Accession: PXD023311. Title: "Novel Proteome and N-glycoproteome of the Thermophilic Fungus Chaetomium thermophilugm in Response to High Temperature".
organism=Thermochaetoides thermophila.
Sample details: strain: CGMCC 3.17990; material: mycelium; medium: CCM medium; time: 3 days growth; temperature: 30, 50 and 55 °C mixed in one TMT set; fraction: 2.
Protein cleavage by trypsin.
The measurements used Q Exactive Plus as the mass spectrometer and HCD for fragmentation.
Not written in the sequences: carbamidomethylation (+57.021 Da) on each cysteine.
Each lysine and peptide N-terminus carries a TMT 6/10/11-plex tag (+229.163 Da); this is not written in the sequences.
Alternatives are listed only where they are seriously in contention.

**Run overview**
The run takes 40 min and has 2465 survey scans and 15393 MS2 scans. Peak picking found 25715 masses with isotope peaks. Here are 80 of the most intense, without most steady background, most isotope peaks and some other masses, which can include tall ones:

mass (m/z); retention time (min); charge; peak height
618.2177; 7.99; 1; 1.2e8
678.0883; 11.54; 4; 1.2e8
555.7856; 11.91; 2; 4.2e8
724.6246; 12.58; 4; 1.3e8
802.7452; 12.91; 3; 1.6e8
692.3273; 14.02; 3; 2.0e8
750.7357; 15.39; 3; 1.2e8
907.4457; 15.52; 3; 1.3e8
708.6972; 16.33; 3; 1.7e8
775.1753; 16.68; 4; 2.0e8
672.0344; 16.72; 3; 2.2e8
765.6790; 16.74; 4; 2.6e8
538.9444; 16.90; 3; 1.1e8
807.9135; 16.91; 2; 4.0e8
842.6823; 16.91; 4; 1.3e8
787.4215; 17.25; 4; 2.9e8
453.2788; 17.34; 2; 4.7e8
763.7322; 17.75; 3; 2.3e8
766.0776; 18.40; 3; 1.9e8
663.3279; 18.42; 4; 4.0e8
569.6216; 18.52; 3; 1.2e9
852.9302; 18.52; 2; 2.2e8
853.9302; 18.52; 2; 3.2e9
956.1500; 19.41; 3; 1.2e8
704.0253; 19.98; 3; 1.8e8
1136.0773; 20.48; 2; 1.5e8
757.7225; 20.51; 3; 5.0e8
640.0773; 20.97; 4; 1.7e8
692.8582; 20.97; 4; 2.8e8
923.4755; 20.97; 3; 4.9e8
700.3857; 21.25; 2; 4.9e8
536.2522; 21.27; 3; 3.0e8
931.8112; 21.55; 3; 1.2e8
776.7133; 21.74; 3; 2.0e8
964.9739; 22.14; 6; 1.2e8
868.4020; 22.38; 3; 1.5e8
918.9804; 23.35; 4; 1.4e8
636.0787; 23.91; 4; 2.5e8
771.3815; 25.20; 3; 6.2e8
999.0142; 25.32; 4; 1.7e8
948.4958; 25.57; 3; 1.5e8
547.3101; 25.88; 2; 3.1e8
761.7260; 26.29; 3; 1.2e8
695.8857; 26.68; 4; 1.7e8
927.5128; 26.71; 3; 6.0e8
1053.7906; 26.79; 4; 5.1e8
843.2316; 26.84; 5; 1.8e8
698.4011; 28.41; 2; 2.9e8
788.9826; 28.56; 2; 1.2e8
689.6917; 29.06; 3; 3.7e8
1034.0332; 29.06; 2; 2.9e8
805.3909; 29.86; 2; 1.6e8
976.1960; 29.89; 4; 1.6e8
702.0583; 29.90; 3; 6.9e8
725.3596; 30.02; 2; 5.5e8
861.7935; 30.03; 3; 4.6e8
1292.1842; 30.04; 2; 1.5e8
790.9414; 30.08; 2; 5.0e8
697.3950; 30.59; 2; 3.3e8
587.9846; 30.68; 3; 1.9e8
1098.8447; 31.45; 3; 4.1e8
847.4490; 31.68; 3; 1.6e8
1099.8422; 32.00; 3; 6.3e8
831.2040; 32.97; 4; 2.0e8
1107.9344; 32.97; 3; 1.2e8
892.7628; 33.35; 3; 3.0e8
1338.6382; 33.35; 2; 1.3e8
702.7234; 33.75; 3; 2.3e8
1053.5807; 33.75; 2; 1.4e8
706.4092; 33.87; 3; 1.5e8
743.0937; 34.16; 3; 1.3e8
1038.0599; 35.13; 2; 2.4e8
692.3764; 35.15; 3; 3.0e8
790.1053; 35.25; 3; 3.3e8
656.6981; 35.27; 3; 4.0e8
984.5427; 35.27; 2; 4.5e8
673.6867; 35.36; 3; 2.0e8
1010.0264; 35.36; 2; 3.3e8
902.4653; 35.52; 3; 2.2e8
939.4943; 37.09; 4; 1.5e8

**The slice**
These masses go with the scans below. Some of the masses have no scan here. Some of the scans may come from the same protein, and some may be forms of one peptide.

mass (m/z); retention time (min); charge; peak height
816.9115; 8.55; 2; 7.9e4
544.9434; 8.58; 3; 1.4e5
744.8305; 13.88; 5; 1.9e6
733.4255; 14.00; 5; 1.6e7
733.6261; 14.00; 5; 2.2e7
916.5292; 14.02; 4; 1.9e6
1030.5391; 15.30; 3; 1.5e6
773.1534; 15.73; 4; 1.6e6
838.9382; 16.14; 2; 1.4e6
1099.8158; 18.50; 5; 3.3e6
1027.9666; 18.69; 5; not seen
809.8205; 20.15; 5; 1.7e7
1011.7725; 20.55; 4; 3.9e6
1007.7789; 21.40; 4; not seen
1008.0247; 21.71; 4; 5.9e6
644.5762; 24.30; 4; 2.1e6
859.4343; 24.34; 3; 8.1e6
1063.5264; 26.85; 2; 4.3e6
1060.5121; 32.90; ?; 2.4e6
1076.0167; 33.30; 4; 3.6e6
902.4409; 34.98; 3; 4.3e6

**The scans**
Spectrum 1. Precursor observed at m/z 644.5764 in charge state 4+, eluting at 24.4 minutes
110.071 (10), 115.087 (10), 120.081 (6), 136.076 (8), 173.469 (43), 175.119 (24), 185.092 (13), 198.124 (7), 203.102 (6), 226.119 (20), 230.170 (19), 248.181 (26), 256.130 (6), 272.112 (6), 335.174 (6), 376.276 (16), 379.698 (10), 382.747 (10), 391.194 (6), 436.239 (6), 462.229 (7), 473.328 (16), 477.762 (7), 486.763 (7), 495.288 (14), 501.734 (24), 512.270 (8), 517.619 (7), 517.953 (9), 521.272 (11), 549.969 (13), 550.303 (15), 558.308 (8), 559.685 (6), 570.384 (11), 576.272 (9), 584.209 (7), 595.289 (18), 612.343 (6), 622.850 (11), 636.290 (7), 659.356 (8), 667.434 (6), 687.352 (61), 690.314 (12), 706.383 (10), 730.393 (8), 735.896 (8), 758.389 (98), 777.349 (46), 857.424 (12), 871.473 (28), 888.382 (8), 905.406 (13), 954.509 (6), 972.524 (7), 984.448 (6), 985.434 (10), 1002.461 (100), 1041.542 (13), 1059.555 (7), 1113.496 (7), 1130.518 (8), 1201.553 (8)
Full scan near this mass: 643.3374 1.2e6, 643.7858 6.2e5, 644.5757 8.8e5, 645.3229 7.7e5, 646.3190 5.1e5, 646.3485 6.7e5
Assignment: PSGSEALTSLTTAQPQSNNASER
Probability correct: 0.99
Competing matches: nothing close
From: Calcium-transporting ATPase (CTHT_0049840, G0SBD2, Chaetomium thermophilum)
Peak assignments:
175.12	y1
185.09	int(TT-H2O)
198.12	int(QP-CO)
203.10	int(TT)
226.12	int(QP)
230.17	cleaved tag
391.19	y3
462.23	y4
501.73	y9++
558.31	b4
576.27	y5
659.36	a5
687.35	b5
690.31	y6
730.39	a6
758.39	b6
777.35	y7
871.47	b7
888.38	y8-NH3
905.41	y8
954.51	b8-H2O
972.52	b8
984.45	y9-H2O
985.43	y9-NH3
1002.46	y9
1041.54	b9-H2O
1059.56	b9
1113.50	y10-NH3
1130.52	y10
1201.55	y11

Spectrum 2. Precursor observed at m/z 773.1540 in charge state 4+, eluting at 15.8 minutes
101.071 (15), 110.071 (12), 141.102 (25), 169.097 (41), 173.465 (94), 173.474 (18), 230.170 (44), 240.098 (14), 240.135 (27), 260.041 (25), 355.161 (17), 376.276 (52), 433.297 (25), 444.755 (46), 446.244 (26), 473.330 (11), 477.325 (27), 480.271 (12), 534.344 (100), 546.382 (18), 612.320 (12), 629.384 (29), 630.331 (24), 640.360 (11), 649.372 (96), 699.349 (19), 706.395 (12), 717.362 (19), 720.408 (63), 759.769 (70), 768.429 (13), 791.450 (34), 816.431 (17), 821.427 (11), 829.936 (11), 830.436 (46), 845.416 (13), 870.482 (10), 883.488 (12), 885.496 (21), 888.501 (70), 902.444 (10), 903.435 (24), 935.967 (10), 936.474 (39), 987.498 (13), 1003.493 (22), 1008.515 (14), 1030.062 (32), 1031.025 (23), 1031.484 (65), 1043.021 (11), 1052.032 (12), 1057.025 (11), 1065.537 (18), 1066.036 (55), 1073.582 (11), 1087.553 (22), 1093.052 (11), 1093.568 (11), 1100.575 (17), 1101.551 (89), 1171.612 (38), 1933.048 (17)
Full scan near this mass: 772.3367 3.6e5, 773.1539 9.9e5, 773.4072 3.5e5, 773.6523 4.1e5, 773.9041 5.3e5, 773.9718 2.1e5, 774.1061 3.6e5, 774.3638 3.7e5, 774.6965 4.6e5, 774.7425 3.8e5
Assignment: ESPSSQGQ(+0.98)PSSKPDTSAAPAAN(+0.98)GTK
Probability correct: 0.90
Competing matches: ESPSSQ(+0.98)GQPSSKPDTSAAPAAN(+0.98)GTK (prob. 0.05)
The site of the modification is ambiguous.
From: Uncharacterized protein (CTHT_0055160, G0SBX7, Chaetomium thermophilum)
Peak assignments (first sequence):
101.07	imm Q
141.10	int(AP-CO)
169.10	int(AP)
230.17	cleaved tag
240.14	int(AAP)
355.16	int(PAAN(+0.98))
376.28	y1
444.76	y7++
446.24	b2
477.33	y2
480.27	y8++
534.34	y3
612.32	b4-H2O
629.38	int(PSSK)
630.33	b4
649.37	y4
699.35	b5-H2O
717.36	b5
720.41	y5
791.45	y6
821.43	b12-H2O++
830.44	b12++
845.42	b6
870.48	y7-H2O
885.50	y14-H2O++
888.50	y7
902.44	b7
936.47	b14++
1003.49	a8
1030.06	y17++
1031.48	b8
1057.03	b17-H2O++
1066.04	b17++
1093.05	b18-NH3++
1100.58	y10-NH3
1101.55	b18++

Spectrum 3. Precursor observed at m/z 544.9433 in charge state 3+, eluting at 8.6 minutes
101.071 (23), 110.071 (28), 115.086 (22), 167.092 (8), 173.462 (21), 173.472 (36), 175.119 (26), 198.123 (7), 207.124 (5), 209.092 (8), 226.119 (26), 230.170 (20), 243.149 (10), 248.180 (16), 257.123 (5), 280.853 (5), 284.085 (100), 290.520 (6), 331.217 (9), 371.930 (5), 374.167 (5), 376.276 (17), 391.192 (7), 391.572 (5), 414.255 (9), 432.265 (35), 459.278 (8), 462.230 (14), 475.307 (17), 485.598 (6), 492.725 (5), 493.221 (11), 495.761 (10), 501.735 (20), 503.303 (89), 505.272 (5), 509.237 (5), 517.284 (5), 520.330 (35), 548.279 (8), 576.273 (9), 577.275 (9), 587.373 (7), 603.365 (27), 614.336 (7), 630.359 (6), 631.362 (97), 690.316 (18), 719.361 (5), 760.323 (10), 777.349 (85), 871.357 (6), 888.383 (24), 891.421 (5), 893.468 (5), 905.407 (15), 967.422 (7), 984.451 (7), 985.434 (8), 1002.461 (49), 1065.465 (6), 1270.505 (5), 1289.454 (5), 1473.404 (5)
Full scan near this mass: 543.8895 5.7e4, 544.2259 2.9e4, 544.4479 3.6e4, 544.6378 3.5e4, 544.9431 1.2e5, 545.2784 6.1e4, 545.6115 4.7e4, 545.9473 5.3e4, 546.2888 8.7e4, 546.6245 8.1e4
Against scan 1, the neutral mass is about 942.47 Da lighter. Recurring here: that scan's y3, y4, y5, y6, y7, y8, y9 and y9++.
Assignment: TTAQPQSNNASER
Probability correct: 0.99
Competing matches: nothing close
From: Calcium-transporting ATPase (CTHT_0049840, G0SBD2, Chaetomium thermophilum)
Peak assignments:
101.07	imm Q
175.12	y1
198.12	int(QP-CO)
226.12	int(QP)
230.17	cleaved tag
331.22	b1
374.17	y3-NH3
391.19	y3
414.26	b2-H2O
432.27	b2
462.23	y4
475.31	a3
492.73	y9-H2O++
493.22	y9-NH3++
501.74	y9++
503.30	b3
576.27	y5
603.37	a4
614.34	b4-NH3
631.36	b4
690.32	y6
760.32	y7-NH3
777.35	y7
888.38	y8-NH3
905.41	y8
984.45	y9-H2O
985.43	y9-NH3
1002.46	y9

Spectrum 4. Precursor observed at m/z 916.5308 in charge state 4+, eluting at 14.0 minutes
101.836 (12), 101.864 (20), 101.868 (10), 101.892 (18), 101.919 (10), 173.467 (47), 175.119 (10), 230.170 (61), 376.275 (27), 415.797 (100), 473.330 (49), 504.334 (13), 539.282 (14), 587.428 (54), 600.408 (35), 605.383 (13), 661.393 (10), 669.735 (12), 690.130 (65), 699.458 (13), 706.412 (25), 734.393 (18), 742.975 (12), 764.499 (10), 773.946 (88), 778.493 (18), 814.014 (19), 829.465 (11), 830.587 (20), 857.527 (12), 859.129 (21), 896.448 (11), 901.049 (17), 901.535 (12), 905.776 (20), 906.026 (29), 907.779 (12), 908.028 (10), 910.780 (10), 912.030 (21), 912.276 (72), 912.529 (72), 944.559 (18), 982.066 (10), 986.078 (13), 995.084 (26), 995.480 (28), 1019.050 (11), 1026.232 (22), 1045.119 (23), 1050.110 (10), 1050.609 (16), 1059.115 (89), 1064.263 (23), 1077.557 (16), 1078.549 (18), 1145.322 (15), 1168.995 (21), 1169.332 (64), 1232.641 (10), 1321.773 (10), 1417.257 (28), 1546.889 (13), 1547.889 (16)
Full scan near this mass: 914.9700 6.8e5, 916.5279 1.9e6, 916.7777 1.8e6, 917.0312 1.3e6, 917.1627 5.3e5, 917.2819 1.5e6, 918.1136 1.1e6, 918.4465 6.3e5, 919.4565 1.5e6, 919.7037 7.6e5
Assignment: KPASKPTSAASSSTQPQSSTTDKPK
Probability correct: 0.99
Competing matches: nothing close
From: Uncharacterized protein (CTHT_0055160, G0SBX7, Chaetomium thermophilum)
Peak assignments:
230.17	cleaved tag
376.28	y1
415.80	y3++
473.33	y2
587.43	b1
600.41	b5++
661.39	y8++
699.46	b7++
706.41	b15+++
742.98	b8++
773.95	y10++
778.49	b9++
814.01	b10++
829.47	y11-NH3++
830.59	y3
857.53	b11++
901.05	b12++
912.03	p-H2O++++
912.28	p-NH3++++
912.53	p-NH3++++ isotope
944.56	b13++
986.08	b14-H2O++
995.08	b14++
1019.05	y15++
1026.23	y24+++
1050.11	b15-H2O++
1050.61	b15-NH3++
1059.12	b15++
1064.26	b23+++
1232.64	y20++
1321.77	y8
1417.26	b22++
1546.89	y10
1547.89	y10 isotope

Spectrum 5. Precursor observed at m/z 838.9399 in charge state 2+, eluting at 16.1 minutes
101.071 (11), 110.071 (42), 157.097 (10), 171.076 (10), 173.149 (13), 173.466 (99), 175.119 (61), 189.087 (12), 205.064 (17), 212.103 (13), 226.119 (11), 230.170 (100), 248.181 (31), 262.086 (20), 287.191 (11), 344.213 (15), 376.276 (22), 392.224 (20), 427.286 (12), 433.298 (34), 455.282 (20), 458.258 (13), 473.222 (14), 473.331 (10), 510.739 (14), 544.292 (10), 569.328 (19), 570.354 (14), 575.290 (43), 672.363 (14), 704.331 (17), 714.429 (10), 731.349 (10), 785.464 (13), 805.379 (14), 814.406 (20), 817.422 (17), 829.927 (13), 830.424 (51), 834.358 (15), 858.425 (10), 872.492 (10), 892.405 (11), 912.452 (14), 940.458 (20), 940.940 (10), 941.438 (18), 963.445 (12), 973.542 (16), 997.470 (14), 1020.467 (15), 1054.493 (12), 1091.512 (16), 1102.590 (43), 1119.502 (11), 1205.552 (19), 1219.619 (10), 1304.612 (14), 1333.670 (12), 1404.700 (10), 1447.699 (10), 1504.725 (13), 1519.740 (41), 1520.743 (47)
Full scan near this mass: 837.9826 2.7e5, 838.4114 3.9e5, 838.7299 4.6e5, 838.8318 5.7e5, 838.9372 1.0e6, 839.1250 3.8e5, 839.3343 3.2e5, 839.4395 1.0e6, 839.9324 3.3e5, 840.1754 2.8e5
Assignment: NNN(+0.98)ETSAGANVVVR isolated at M+2
Probability correct: 0.85
Competing matches: NNNETSAGANVVVR isolated at M+3 (prob. 0.05)
The extra dalton could be deamidation or an isotope peak.
From: Disintegrin and metalloproteinase domain-containing protein B (CTHT_0004400, G0RZW0, Chaetomium thermophilum)
Peak assignments (first sequence):
175.12	y1
230.17	cleaved tag
344.21	b1
458.26	b2
714.43	y7
785.46	y8
872.49	y9
973.54	y10
1102.59	y11

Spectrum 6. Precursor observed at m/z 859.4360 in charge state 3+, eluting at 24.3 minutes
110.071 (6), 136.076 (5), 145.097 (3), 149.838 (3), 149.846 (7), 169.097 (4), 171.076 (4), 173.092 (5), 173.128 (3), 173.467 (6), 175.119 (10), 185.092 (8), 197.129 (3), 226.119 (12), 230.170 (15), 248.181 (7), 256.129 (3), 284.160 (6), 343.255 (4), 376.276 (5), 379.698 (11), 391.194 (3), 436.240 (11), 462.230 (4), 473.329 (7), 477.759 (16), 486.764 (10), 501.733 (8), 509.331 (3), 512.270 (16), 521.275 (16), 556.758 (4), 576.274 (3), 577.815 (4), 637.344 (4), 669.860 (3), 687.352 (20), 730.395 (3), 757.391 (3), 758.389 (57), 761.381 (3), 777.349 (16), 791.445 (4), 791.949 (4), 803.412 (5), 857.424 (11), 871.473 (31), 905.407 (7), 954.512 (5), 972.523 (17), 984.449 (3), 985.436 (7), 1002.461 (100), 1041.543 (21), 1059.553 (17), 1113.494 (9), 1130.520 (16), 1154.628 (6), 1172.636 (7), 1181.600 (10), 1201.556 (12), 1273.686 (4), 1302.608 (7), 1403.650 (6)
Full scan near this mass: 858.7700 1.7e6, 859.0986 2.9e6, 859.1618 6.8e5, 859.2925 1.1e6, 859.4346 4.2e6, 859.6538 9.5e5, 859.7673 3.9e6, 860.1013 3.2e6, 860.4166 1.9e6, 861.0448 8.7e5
Assignment: PSGSEALTSLTTAQPQSNNASER isolated at M+1
Probability correct: 0.99
Competing matches: nothing close
From: Calcium-transporting ATPase (CTHT_0049840, G0SBD2, Chaetomium thermophilum)
Peak assignments:
145.10	int(TA-CO)
173.09	int(TA)
175.12	y1
226.12	int(QP)
230.17	cleaved tag
391.19	y3
462.23	y4
501.73	y9++
556.76	y10-H2O++
576.27	y5
687.35	b5
730.40	a6
758.39	b6
777.35	y7
871.47	b7
905.41	y8
954.51	b8-H2O
972.52	b8
984.45	y9-H2O
985.44	y9-NH3
1002.46	y9
1041.54	b9-H2O
1059.55	b9
1113.49	y10-NH3
1130.52	y10
1154.63	b10-H2O
1172.64	b10
1201.56	y11
1273.69	b11
1302.61	y12
1403.65	y13

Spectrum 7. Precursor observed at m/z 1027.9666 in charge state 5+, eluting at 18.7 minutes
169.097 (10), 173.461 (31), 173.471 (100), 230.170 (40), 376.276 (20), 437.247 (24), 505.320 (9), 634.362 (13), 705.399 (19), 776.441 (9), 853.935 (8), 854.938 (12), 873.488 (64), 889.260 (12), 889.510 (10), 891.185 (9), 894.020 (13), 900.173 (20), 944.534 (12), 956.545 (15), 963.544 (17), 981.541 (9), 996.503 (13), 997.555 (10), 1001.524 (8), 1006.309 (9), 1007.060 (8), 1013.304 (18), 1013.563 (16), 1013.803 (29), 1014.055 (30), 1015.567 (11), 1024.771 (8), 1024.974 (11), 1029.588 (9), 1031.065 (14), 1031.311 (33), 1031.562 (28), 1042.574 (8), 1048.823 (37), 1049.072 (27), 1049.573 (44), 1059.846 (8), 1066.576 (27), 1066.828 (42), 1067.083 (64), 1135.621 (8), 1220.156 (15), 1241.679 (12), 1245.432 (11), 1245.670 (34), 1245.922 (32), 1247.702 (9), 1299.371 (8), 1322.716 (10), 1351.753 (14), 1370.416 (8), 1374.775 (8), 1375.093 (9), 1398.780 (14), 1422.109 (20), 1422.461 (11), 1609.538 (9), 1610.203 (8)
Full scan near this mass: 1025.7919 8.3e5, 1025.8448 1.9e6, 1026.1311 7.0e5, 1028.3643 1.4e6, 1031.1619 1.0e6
Assignment: TEEGKPAEEKPAEGEAKPAEEAKPAEAEAAAPAAEEK
Probability correct: 0.90
Competing matches: nothing close
From: Meiotic expression up-regulated protein 6 PH domain-containing protein (CTHT_0073550, G0SHV9, Chaetomium thermophilum)
Peak assignments:
230.17	cleaved tag
376.28	y1
437.25	y6++
505.32	y2
634.36	y3
705.40	y4
776.44	y5
873.49	y6
894.02	b10++
900.17	b17+++
944.53	y7
997.56	y8-H2O
1015.57	y8
1042.57	b13++
1135.62	b15++

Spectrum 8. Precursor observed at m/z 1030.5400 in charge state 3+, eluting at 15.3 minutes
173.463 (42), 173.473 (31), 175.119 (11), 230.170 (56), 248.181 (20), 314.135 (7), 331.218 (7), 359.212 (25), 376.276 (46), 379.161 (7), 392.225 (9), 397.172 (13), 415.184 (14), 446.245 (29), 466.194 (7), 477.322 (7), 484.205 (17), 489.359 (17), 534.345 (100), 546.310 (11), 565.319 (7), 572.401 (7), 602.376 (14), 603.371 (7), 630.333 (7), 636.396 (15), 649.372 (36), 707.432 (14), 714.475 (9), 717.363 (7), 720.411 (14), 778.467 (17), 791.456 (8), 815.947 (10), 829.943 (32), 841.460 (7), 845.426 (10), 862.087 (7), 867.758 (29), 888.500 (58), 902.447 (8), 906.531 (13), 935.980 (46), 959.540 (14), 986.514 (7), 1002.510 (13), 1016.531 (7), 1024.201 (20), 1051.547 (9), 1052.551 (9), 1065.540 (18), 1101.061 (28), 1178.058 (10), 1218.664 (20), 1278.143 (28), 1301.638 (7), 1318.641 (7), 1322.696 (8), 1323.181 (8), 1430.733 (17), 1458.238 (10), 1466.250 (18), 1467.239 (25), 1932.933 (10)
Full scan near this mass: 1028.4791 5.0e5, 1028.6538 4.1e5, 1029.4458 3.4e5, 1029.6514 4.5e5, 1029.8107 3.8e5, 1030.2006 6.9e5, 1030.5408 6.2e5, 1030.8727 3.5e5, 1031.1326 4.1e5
Assignment: ESPSSQGQPSSKPDTSAAPAAN(+0.98)GTK isolated at M+1
Probability correct: 0.90
Competing matches: nothing close
From: Uncharacterized protein (CTHT_0055160, G0SBX7, Chaetomium thermophilum)
Peak assignments:
230.17	cleaved tag
314.14	int(PDT)
331.22	a1
359.21	b1
376.28	y1
446.25	b2
477.32	y2
534.35	y3
630.33	b4
649.37	y4
717.36	b5
720.41	y5
791.46	y6
829.94	b12++
841.46	int(PSSKPD)
845.43	b6
888.50	y7
902.45	b7
935.98	b14++
959.54	y8
986.51	b15++
1024.20	p-H2O+++
1065.54	b17++
1101.06	b18++
1218.66	y11
1278.14	b22++
1301.64	b11
1430.73	y13

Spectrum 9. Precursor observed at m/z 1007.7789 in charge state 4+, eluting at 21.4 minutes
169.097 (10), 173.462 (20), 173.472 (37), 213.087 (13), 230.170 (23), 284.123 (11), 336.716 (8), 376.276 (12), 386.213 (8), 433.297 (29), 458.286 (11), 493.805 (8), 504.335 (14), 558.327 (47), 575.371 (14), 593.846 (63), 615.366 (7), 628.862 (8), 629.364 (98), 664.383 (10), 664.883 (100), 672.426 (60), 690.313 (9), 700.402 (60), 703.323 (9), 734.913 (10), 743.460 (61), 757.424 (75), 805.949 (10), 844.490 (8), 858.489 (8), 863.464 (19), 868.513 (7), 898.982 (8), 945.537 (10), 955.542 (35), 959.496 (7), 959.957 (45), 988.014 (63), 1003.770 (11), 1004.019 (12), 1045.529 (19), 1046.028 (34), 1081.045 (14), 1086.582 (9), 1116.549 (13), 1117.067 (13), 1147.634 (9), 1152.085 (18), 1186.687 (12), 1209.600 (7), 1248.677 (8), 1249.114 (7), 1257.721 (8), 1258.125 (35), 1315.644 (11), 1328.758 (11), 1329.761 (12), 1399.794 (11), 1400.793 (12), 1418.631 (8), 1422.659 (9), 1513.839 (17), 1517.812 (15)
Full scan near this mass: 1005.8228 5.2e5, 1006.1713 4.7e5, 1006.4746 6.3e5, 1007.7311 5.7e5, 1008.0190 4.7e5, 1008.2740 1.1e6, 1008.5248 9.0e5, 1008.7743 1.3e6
Assignment: AKQEAEAAAANPDAAAN(+0.98)GTKDEEMPDAPAAGK
Probability correct: 0.98
Competing matches: nothing close
From: Uncharacterized protein (CTHT_0029880, G0S8H3, Chaetomium thermophilum)
Peak assignments:
169.10	int(AP)
213.09	int(PD)
230.17	cleaved tag
284.12	int(PDA)
336.72	y5++
376.28	y1
433.30	y2
458.29	b4++
493.81	b5++
504.34	y3
558.33	b6++
575.37	y4
593.85	b7++
615.37	int(KQE)
629.36	b8++
664.88	b9++
672.43	y5
700.40	b10++
743.46	y6
757.42	b11++
805.95	b12++
858.49	y7
863.46	b13++
898.98	b14++
955.54	y8
959.50	y14++
988.01	y15++
1045.53	y16++
1046.03	y16++ isotope
1081.05	y17++
1086.58	y9
1152.09	y19++
1186.69	b7
1209.60	y20++
1249.11	y21-H2O++
1257.72	b8
1258.13	y21++
1328.76	b9
1329.76	b9 isotope
1399.79	b10
1400.79	b10 isotope
1513.84	b11

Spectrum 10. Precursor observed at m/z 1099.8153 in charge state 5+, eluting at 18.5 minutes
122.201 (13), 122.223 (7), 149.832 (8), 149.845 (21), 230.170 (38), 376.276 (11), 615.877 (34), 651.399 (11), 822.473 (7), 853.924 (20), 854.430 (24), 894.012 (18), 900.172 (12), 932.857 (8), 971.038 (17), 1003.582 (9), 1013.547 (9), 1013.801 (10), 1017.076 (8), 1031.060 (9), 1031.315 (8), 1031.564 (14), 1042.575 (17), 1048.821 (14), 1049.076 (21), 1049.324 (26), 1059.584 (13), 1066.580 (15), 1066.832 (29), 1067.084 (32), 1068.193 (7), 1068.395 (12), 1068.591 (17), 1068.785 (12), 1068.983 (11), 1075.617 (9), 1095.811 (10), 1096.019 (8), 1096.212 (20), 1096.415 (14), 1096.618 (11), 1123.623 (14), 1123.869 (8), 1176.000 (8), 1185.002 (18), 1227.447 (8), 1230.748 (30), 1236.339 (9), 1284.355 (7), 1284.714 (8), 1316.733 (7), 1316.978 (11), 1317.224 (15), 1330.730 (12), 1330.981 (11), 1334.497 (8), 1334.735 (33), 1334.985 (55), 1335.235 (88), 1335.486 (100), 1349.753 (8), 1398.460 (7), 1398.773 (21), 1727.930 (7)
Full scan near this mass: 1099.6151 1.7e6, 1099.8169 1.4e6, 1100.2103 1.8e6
Assignment: TEEGKPAEEKPAEGEAKPAEEAKPAEAEAAAPAAEEKK isolated at M+2
Probability correct: 0.90
Competing matches: nothing close
From: Meiotic expression up-regulated protein 6 PH domain-containing protein (CTHT_0073550, G0SHV9, Chaetomium thermophilum)
Peak assignments:
230.17	cleaved tag
376.28	y1
615.88	y7++
651.40	y8++
822.47	y12++
894.01	b10++
900.17	b17+++
971.04	y15++
1003.58	b5
1042.58	b13++
1095.81	p-H2O^5
1096.02	p-NH3^5
1096.21	p-NH3^5 isotope
1096.42	p-NH3^5 2nd isotope
1096.62	p-NH3^5 3rd isotope
1185.00	b23+++
1230.75	y7
1236.34	y28+++
1349.75	b17++
1398.46	y30+++

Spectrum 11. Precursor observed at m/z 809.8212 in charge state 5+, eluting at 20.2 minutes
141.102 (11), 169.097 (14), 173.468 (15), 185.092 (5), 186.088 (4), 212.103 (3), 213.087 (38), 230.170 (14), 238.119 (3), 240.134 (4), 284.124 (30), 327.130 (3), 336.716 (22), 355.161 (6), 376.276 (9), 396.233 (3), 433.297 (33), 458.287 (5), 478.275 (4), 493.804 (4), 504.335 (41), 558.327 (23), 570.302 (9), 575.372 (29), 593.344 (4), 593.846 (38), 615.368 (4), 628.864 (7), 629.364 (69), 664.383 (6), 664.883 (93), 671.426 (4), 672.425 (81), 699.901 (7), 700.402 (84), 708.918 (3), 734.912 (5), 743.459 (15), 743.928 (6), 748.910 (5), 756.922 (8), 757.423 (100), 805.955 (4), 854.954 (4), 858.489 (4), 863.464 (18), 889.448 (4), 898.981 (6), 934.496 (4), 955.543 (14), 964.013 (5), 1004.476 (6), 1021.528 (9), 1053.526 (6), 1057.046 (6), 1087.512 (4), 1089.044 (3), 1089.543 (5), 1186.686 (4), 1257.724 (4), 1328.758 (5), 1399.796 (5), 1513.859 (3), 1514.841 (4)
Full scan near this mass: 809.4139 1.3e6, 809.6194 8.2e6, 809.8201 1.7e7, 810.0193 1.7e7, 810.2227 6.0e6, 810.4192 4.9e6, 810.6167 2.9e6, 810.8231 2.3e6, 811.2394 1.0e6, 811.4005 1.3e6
Assignment: AKQEAEAAAANPDAAAN(+0.98)GTKDEEM(+15.99)PDAPAAGK isolated at M+1
Probability correct: 0.90
Competing matches: nothing close
From: Uncharacterized protein (CTHT_0029880, G0S8H3, Chaetomium thermophilum)
Peak assignments:
141.10	int(AP-CO)
169.10	int(AP)
185.09	int(PD-CO)
186.09	int(AN)
212.10	int(NP)
213.09	int(PD)
230.17	cleaved tag
240.13	int(APA)
284.12	int(PDA)
327.13	int(NPD)
336.72	y5++
355.16	int(PDAA)
376.28	y1
433.30	y2
458.29	b4++
478.28	y8++
493.80	b5++
504.34	y3
558.33	b6++
575.37	y4
593.85	b7++
615.37	int(KQE)
629.36	b8++
664.88	b9++
672.43	y5
700.40	b10++
743.46	y6
748.91	b11-NH3++
757.42	b11++
805.96	b12++
854.95	b13-NH3++
858.49	y7
863.46	b13++
898.98	b14++
934.50	b15++
955.54	y8
1021.53	y16-CH4SO++
1053.53	y16++
1057.05	y17-CH4SO++
1089.04	y17++
1089.54	y17++ isotope
1186.69	b7
1257.72	b8
1328.76	b9
1399.80	b10

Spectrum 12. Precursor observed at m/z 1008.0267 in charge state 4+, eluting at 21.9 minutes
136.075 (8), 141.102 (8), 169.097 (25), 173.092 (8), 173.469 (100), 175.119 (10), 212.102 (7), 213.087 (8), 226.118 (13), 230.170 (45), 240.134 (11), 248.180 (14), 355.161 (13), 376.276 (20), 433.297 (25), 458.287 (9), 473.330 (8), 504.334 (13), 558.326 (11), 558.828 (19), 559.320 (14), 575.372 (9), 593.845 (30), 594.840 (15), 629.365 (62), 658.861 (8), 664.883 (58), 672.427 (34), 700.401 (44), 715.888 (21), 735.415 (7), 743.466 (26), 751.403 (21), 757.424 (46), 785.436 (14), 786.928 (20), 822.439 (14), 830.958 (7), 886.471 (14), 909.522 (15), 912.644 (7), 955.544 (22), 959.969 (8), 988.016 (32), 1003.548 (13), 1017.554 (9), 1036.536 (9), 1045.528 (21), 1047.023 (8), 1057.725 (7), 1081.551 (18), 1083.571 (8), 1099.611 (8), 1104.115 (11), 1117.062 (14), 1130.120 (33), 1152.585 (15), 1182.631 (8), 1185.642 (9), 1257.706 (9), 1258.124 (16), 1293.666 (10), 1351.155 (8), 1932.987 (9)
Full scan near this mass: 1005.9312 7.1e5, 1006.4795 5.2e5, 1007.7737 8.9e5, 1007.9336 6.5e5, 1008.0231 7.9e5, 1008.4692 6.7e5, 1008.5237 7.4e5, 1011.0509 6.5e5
Assignment: AKQEAEAAAANPDAAAN(+0.98)GTKDEEMPDAPAAGK isolated at M+1
Probability correct: 0.90
Competing matches: nothing close
From: Uncharacterized protein (CTHT_0029880, G0S8H3, Chaetomium thermophilum)
Peak assignments:
141.10	int(AP-CO)
169.10	int(AP)
212.10	int(NP)
213.09	int(PD)
230.17	cleaved tag
240.13	int(APA)
355.16	int(PDAA)
376.28	y1
433.30	y2
458.29	b4++
504.33	y3
558.33	b6++
558.83	b6++ isotope
575.37	y4
593.85	b7++
629.37	b8++
664.88	b9++
672.43	y5
700.40	b10++
743.47	y6
757.42	b11++
955.54	y8
988.02	y15++
1045.53	y16++
1258.12	y21++

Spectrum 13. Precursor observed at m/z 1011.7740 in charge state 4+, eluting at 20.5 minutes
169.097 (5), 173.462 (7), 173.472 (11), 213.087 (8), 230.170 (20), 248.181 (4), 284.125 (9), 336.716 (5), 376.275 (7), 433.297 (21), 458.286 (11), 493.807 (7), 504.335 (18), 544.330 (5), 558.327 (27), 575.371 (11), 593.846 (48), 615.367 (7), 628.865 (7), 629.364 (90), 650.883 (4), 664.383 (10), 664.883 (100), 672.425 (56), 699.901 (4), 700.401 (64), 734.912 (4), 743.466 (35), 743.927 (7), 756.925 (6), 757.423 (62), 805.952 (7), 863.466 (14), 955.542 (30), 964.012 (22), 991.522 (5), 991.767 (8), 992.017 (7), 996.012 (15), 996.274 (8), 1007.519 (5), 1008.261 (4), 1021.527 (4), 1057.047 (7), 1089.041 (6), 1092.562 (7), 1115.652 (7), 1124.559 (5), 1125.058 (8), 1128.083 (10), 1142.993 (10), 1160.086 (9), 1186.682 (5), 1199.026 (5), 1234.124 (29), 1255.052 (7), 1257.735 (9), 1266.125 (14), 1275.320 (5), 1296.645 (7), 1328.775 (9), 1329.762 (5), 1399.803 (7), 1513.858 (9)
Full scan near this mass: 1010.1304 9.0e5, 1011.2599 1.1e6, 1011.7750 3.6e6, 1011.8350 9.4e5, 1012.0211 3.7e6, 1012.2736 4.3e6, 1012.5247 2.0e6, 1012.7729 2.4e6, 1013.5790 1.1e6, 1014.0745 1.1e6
Against scan 9, the neutral mass is about 15.98 Da heavier. The peaks in common include that scan's y1, y2, y3, y4, y5, y5++, y6 and y8. Shifted by that mass, divided by the ion's charge: that scan's y15++ to 996.01, y17++ to 1089.04, y19++ to 1160.09, y21++ to 1266.13.
Assignment: AKQEAEAAAANPDAAAN(+0.98)GTKDEEM(+15.99)PDAPAAGK
Probability correct: 0.95
Competing matches: nothing close
From: Uncharacterized protein (CTHT_0029880, G0S8H3, Chaetomium thermophilum)
Peak assignments:
169.10	int(AP)
213.09	int(PD)
230.17	cleaved tag
284.13	int(PDA)
336.72	y5++
376.28	y1
433.30	y2
458.29	b4++
493.81	b5++
504.34	y3
558.33	b6++
575.37	y4
593.85	b7++
615.37	int(KQE)
629.36	b8++
664.88	b9++
672.43	y5
700.40	b10++
743.47	y6
757.42	b11++
805.95	b12++
863.47	b13++
955.54	y8
964.01	y15-CH4SO++
996.01	y15++
1007.52	p-NH3++++
1057.05	y17-CH4SO++
1089.04	y17++
1092.56	y18-CH4SO++
1115.65	b6
1124.56	y18++
1125.06	y18++ isotope
1128.08	y19-CH4SO++
1160.09	y19++
1186.68	b7
1234.12	y21-CH4SO++
1257.74	b8
1266.13	y21++
1328.78	b9
1399.80	b10
1513.86	b11

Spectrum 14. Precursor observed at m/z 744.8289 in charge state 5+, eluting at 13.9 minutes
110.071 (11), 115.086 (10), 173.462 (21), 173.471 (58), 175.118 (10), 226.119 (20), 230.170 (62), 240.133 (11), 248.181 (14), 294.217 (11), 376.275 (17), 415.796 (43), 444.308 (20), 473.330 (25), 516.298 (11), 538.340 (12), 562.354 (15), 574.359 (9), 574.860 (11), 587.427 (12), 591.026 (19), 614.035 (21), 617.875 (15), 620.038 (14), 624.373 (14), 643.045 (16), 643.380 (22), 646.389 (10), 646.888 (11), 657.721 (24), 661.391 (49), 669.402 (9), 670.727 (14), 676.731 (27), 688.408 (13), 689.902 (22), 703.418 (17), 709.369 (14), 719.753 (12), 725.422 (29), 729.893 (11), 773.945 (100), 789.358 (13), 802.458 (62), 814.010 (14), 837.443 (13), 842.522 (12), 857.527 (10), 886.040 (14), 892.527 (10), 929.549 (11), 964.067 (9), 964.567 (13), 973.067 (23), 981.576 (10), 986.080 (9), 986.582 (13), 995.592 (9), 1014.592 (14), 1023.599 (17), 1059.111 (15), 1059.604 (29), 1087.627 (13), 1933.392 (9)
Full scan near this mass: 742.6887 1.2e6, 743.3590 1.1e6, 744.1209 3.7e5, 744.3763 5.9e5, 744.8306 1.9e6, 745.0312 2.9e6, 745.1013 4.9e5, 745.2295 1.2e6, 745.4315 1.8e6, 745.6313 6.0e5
Assignment: not identified

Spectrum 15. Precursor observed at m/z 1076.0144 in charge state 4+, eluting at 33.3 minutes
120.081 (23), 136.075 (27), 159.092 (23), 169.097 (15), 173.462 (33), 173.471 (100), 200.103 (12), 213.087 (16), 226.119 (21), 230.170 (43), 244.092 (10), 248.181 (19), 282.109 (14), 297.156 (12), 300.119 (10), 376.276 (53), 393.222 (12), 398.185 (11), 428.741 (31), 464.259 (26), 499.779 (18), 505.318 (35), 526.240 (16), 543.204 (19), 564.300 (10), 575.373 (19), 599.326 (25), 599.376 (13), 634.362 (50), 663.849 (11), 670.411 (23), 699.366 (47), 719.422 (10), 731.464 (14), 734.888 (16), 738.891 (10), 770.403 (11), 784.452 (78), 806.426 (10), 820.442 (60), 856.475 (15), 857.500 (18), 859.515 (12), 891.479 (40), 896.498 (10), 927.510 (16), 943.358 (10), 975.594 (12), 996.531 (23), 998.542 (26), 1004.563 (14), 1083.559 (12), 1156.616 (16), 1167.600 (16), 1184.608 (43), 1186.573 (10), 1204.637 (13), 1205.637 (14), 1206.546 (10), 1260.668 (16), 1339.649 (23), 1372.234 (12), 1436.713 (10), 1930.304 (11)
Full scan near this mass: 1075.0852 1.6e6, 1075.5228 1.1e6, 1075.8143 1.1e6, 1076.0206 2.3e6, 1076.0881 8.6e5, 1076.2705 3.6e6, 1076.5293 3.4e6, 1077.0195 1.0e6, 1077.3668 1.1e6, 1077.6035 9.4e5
Assignment: QLQANPDSTPSDN(+0.98)EPWNQPAQYEQQAELAWEEK
Probability correct: 0.25
Competing matches: QLQANPDSTPSDNEPWN(+0.98)QPAQYEQQAELAWEEK (prob. 0.25); QLQANPDSTPSDNEPWNQPAQYEQQAELAWEEK isolated at M+1 (prob. 0.20); QLQANPDSTPSDNEPWNQPAQYEQQ(+0.98)AELAWEEK (prob. 0.05)
The extra dalton could be deamidation or an isotope peak.
From: Mitochondrial import inner membrane translocase subunit TIM54 (CTHT_0034980, G0S6N2, Chaetomium thermophilum), if the peptide is right
Peak assignments (first sequence):
136.08	imm Y
159.09	imm W
230.17	cleaved tag
282.11	int(PDS-H2O)
297.16	int(QPA)
300.12	int(PDS)
376.28	y1
398.19	int(PWN)
505.32	y2
526.24	int(PWNQ)
599.38	b3
634.36	y3
670.41	b4
784.45	b5
820.44	y4
891.48	y5
996.53	b7
1004.56	y6
1083.56	b8
1156.62	a9
1184.61	b9
1204.64	y8
1205.64	y8 isotope

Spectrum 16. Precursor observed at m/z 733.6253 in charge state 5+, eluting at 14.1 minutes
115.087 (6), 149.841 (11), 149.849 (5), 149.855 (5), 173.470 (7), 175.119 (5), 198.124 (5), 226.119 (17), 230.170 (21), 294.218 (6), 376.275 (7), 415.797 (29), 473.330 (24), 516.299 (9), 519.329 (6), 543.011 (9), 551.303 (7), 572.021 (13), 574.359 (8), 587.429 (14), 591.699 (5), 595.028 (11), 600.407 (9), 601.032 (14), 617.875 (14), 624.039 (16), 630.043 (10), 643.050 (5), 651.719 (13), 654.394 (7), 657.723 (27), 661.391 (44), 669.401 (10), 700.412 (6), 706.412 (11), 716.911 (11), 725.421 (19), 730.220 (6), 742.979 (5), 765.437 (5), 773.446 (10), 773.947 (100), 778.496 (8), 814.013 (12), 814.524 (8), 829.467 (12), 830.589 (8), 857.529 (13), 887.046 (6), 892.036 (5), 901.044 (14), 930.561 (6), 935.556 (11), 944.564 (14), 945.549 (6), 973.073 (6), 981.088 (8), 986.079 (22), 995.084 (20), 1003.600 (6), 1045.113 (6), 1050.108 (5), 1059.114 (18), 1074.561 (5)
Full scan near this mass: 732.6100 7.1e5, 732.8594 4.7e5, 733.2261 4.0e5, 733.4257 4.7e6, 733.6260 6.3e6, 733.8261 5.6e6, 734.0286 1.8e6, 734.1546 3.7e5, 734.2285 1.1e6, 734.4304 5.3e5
Assignment: KPASKPTSAASSSTQPQSSTTDKPK isolated at M+1
Probability correct: 0.99
Competing matches: nothing close
From: Uncharacterized protein (CTHT_0055160, G0SBX7, Chaetomium thermophilum)
Peak assignments:
198.12	int(QP-CO)
226.12	int(QP)
230.17	cleaved tag
294.22	b1++
376.28	y1
415.80	y3++
473.33	y2
516.30	y10+++
519.33	b9+++
543.01	b10+++
572.02	b11+++
574.36	y6++
587.43	b1
600.41	b5++
601.03	b12+++
617.88	y7++
630.04	b13+++
661.39	y8++
706.41	b15+++
716.91	y9-NH3++
725.42	y9++
742.98	b8++
765.44	y10-NH3++
773.95	y10++
778.50	b9++
814.01	b10++
829.47	y11-NH3++
830.59	y3
857.53	b11++
892.04	b12-H2O++
901.04	b12++
935.56	b13-H2O++
944.56	b13++
986.08	b14-H2O++
995.08	b14++
1050.11	b15-H2O++
1059.11	b15++

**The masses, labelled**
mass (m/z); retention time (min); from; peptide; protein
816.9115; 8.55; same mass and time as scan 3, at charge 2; TTAQPQSNNASER; Calcium-transporting ATPase (G0SBD2)
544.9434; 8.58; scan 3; TTAQPQSNNASER; Calcium-transporting ATPase (G0SBD2)
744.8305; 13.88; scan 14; unassigned; -
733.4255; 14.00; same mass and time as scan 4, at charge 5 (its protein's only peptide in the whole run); KPASKPTSAASSSTQPQSSTTDKPK; Uncharacterized protein (G0SBX7) (rests on one peptide)
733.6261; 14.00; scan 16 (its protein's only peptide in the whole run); KPASKPTSAASSSTQPQSSTTDKPK isolated at M+1; Uncharacterized protein (G0SBX7) (rests on one peptide)
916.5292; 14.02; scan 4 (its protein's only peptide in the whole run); KPASKPTSAASSSTQPQSSTTDKPK; Uncharacterized protein (G0SBX7) (rests on one peptide)
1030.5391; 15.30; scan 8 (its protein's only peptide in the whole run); ESPSSQGQPSSKPDTSAAPAAN(+0.98)GTK isolated at M+1; Uncharacterized protein (G0SBX7) (rests on one peptide)
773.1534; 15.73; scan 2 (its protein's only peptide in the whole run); ESPSSQGQ(+0.98)PSSKPDTSAAPAAN(+0.98)GTK (site uncertain); Uncharacterized protein (G0SBX7) (rests on one peptide)
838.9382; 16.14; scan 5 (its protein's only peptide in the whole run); NNN(+0.98)ETSAGANVVVR isolated at M+2; Disintegrin and metalloproteinase domain-containing protein B (G0RZW0) (rests on one peptide)
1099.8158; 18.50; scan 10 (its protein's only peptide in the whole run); TEEGKPAEEKPAEGEAKPAEEAKPAEAEAAAPAAEEKK isolated at M+2; Meiotic expression up-regulated protein 6 PH domain-containing protein (G0SHV9) (rests on one peptide)
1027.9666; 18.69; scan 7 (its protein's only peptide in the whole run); TEEGKPAEEKPAEGEAKPAEEAKPAEAEAAAPAAEEK; Meiotic expression up-regulated protein 6 PH domain-containing protein (G0SHV9) (rests on one peptide)
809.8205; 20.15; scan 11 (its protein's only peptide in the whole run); AKQEAEAAAANPDAAAN(+0.98)GTKDEEM(+15.99)PDAPAAGK isolated at M+1; Uncharacterized protein (G0S8H3) (rests on one peptide)
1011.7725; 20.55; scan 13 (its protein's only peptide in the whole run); AKQEAEAAAANPDAAAN(+0.98)GTKDEEM(+15.99)PDAPAAGK; Uncharacterized protein (G0S8H3) (rests on one peptide)
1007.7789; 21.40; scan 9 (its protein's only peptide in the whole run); AKQEAEAAAANPDAAAN(+0.98)GTKDEEMPDAPAAGK; Uncharacterized protein (G0S8H3) (rests on one peptide)
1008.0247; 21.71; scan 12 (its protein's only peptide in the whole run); AKQEAEAAAANPDAAAN(+0.98)GTKDEEMPDAPAAGK isolated at M+1; Uncharacterized protein (G0S8H3) (rests on one peptide)
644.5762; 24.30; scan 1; PSGSEALTSLTTAQPQSNNASER; Calcium-transporting ATPase (G0SBD2)
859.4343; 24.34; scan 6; PSGSEALTSLTTAQPQSNNASER isolated at M+1; Calcium-transporting ATPase (G0SBD2)
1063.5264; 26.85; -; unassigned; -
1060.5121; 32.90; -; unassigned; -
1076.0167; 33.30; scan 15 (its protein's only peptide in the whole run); QLQANPDSTPSDN(+0.98)EPWNQPAQYEQQAELAWEEK (only a guess); Mitochondrial import inner membrane translocase subunit TIM54 (G0S6N2), if the peptide is right (rests on one peptide)
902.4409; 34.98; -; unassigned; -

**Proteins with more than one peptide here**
- Scans 1, 3 and 6: 2 peptides of Calcium-transporting ATPase (CTHT_0049840, G0SBD2, Chaetomium thermophilum). These scans cover residues 2-24 of its 1222 residues.
- Scans 2, 4, 8 and 16: 2 peptides of Uncharacterized protein (CTHT_0055160, G0SBX7, Chaetomium thermophilum). These scans cover residues 122-146 and 433-457 of its 605 residues.
- Scans 7 and 10: 2 peptides of Meiotic expression up-regulated protein 6 PH domain-containing protein (CTHT_0073550, G0SHV9, Chaetomium thermophilum). These scans cover residues 523-560 of its 578 residues.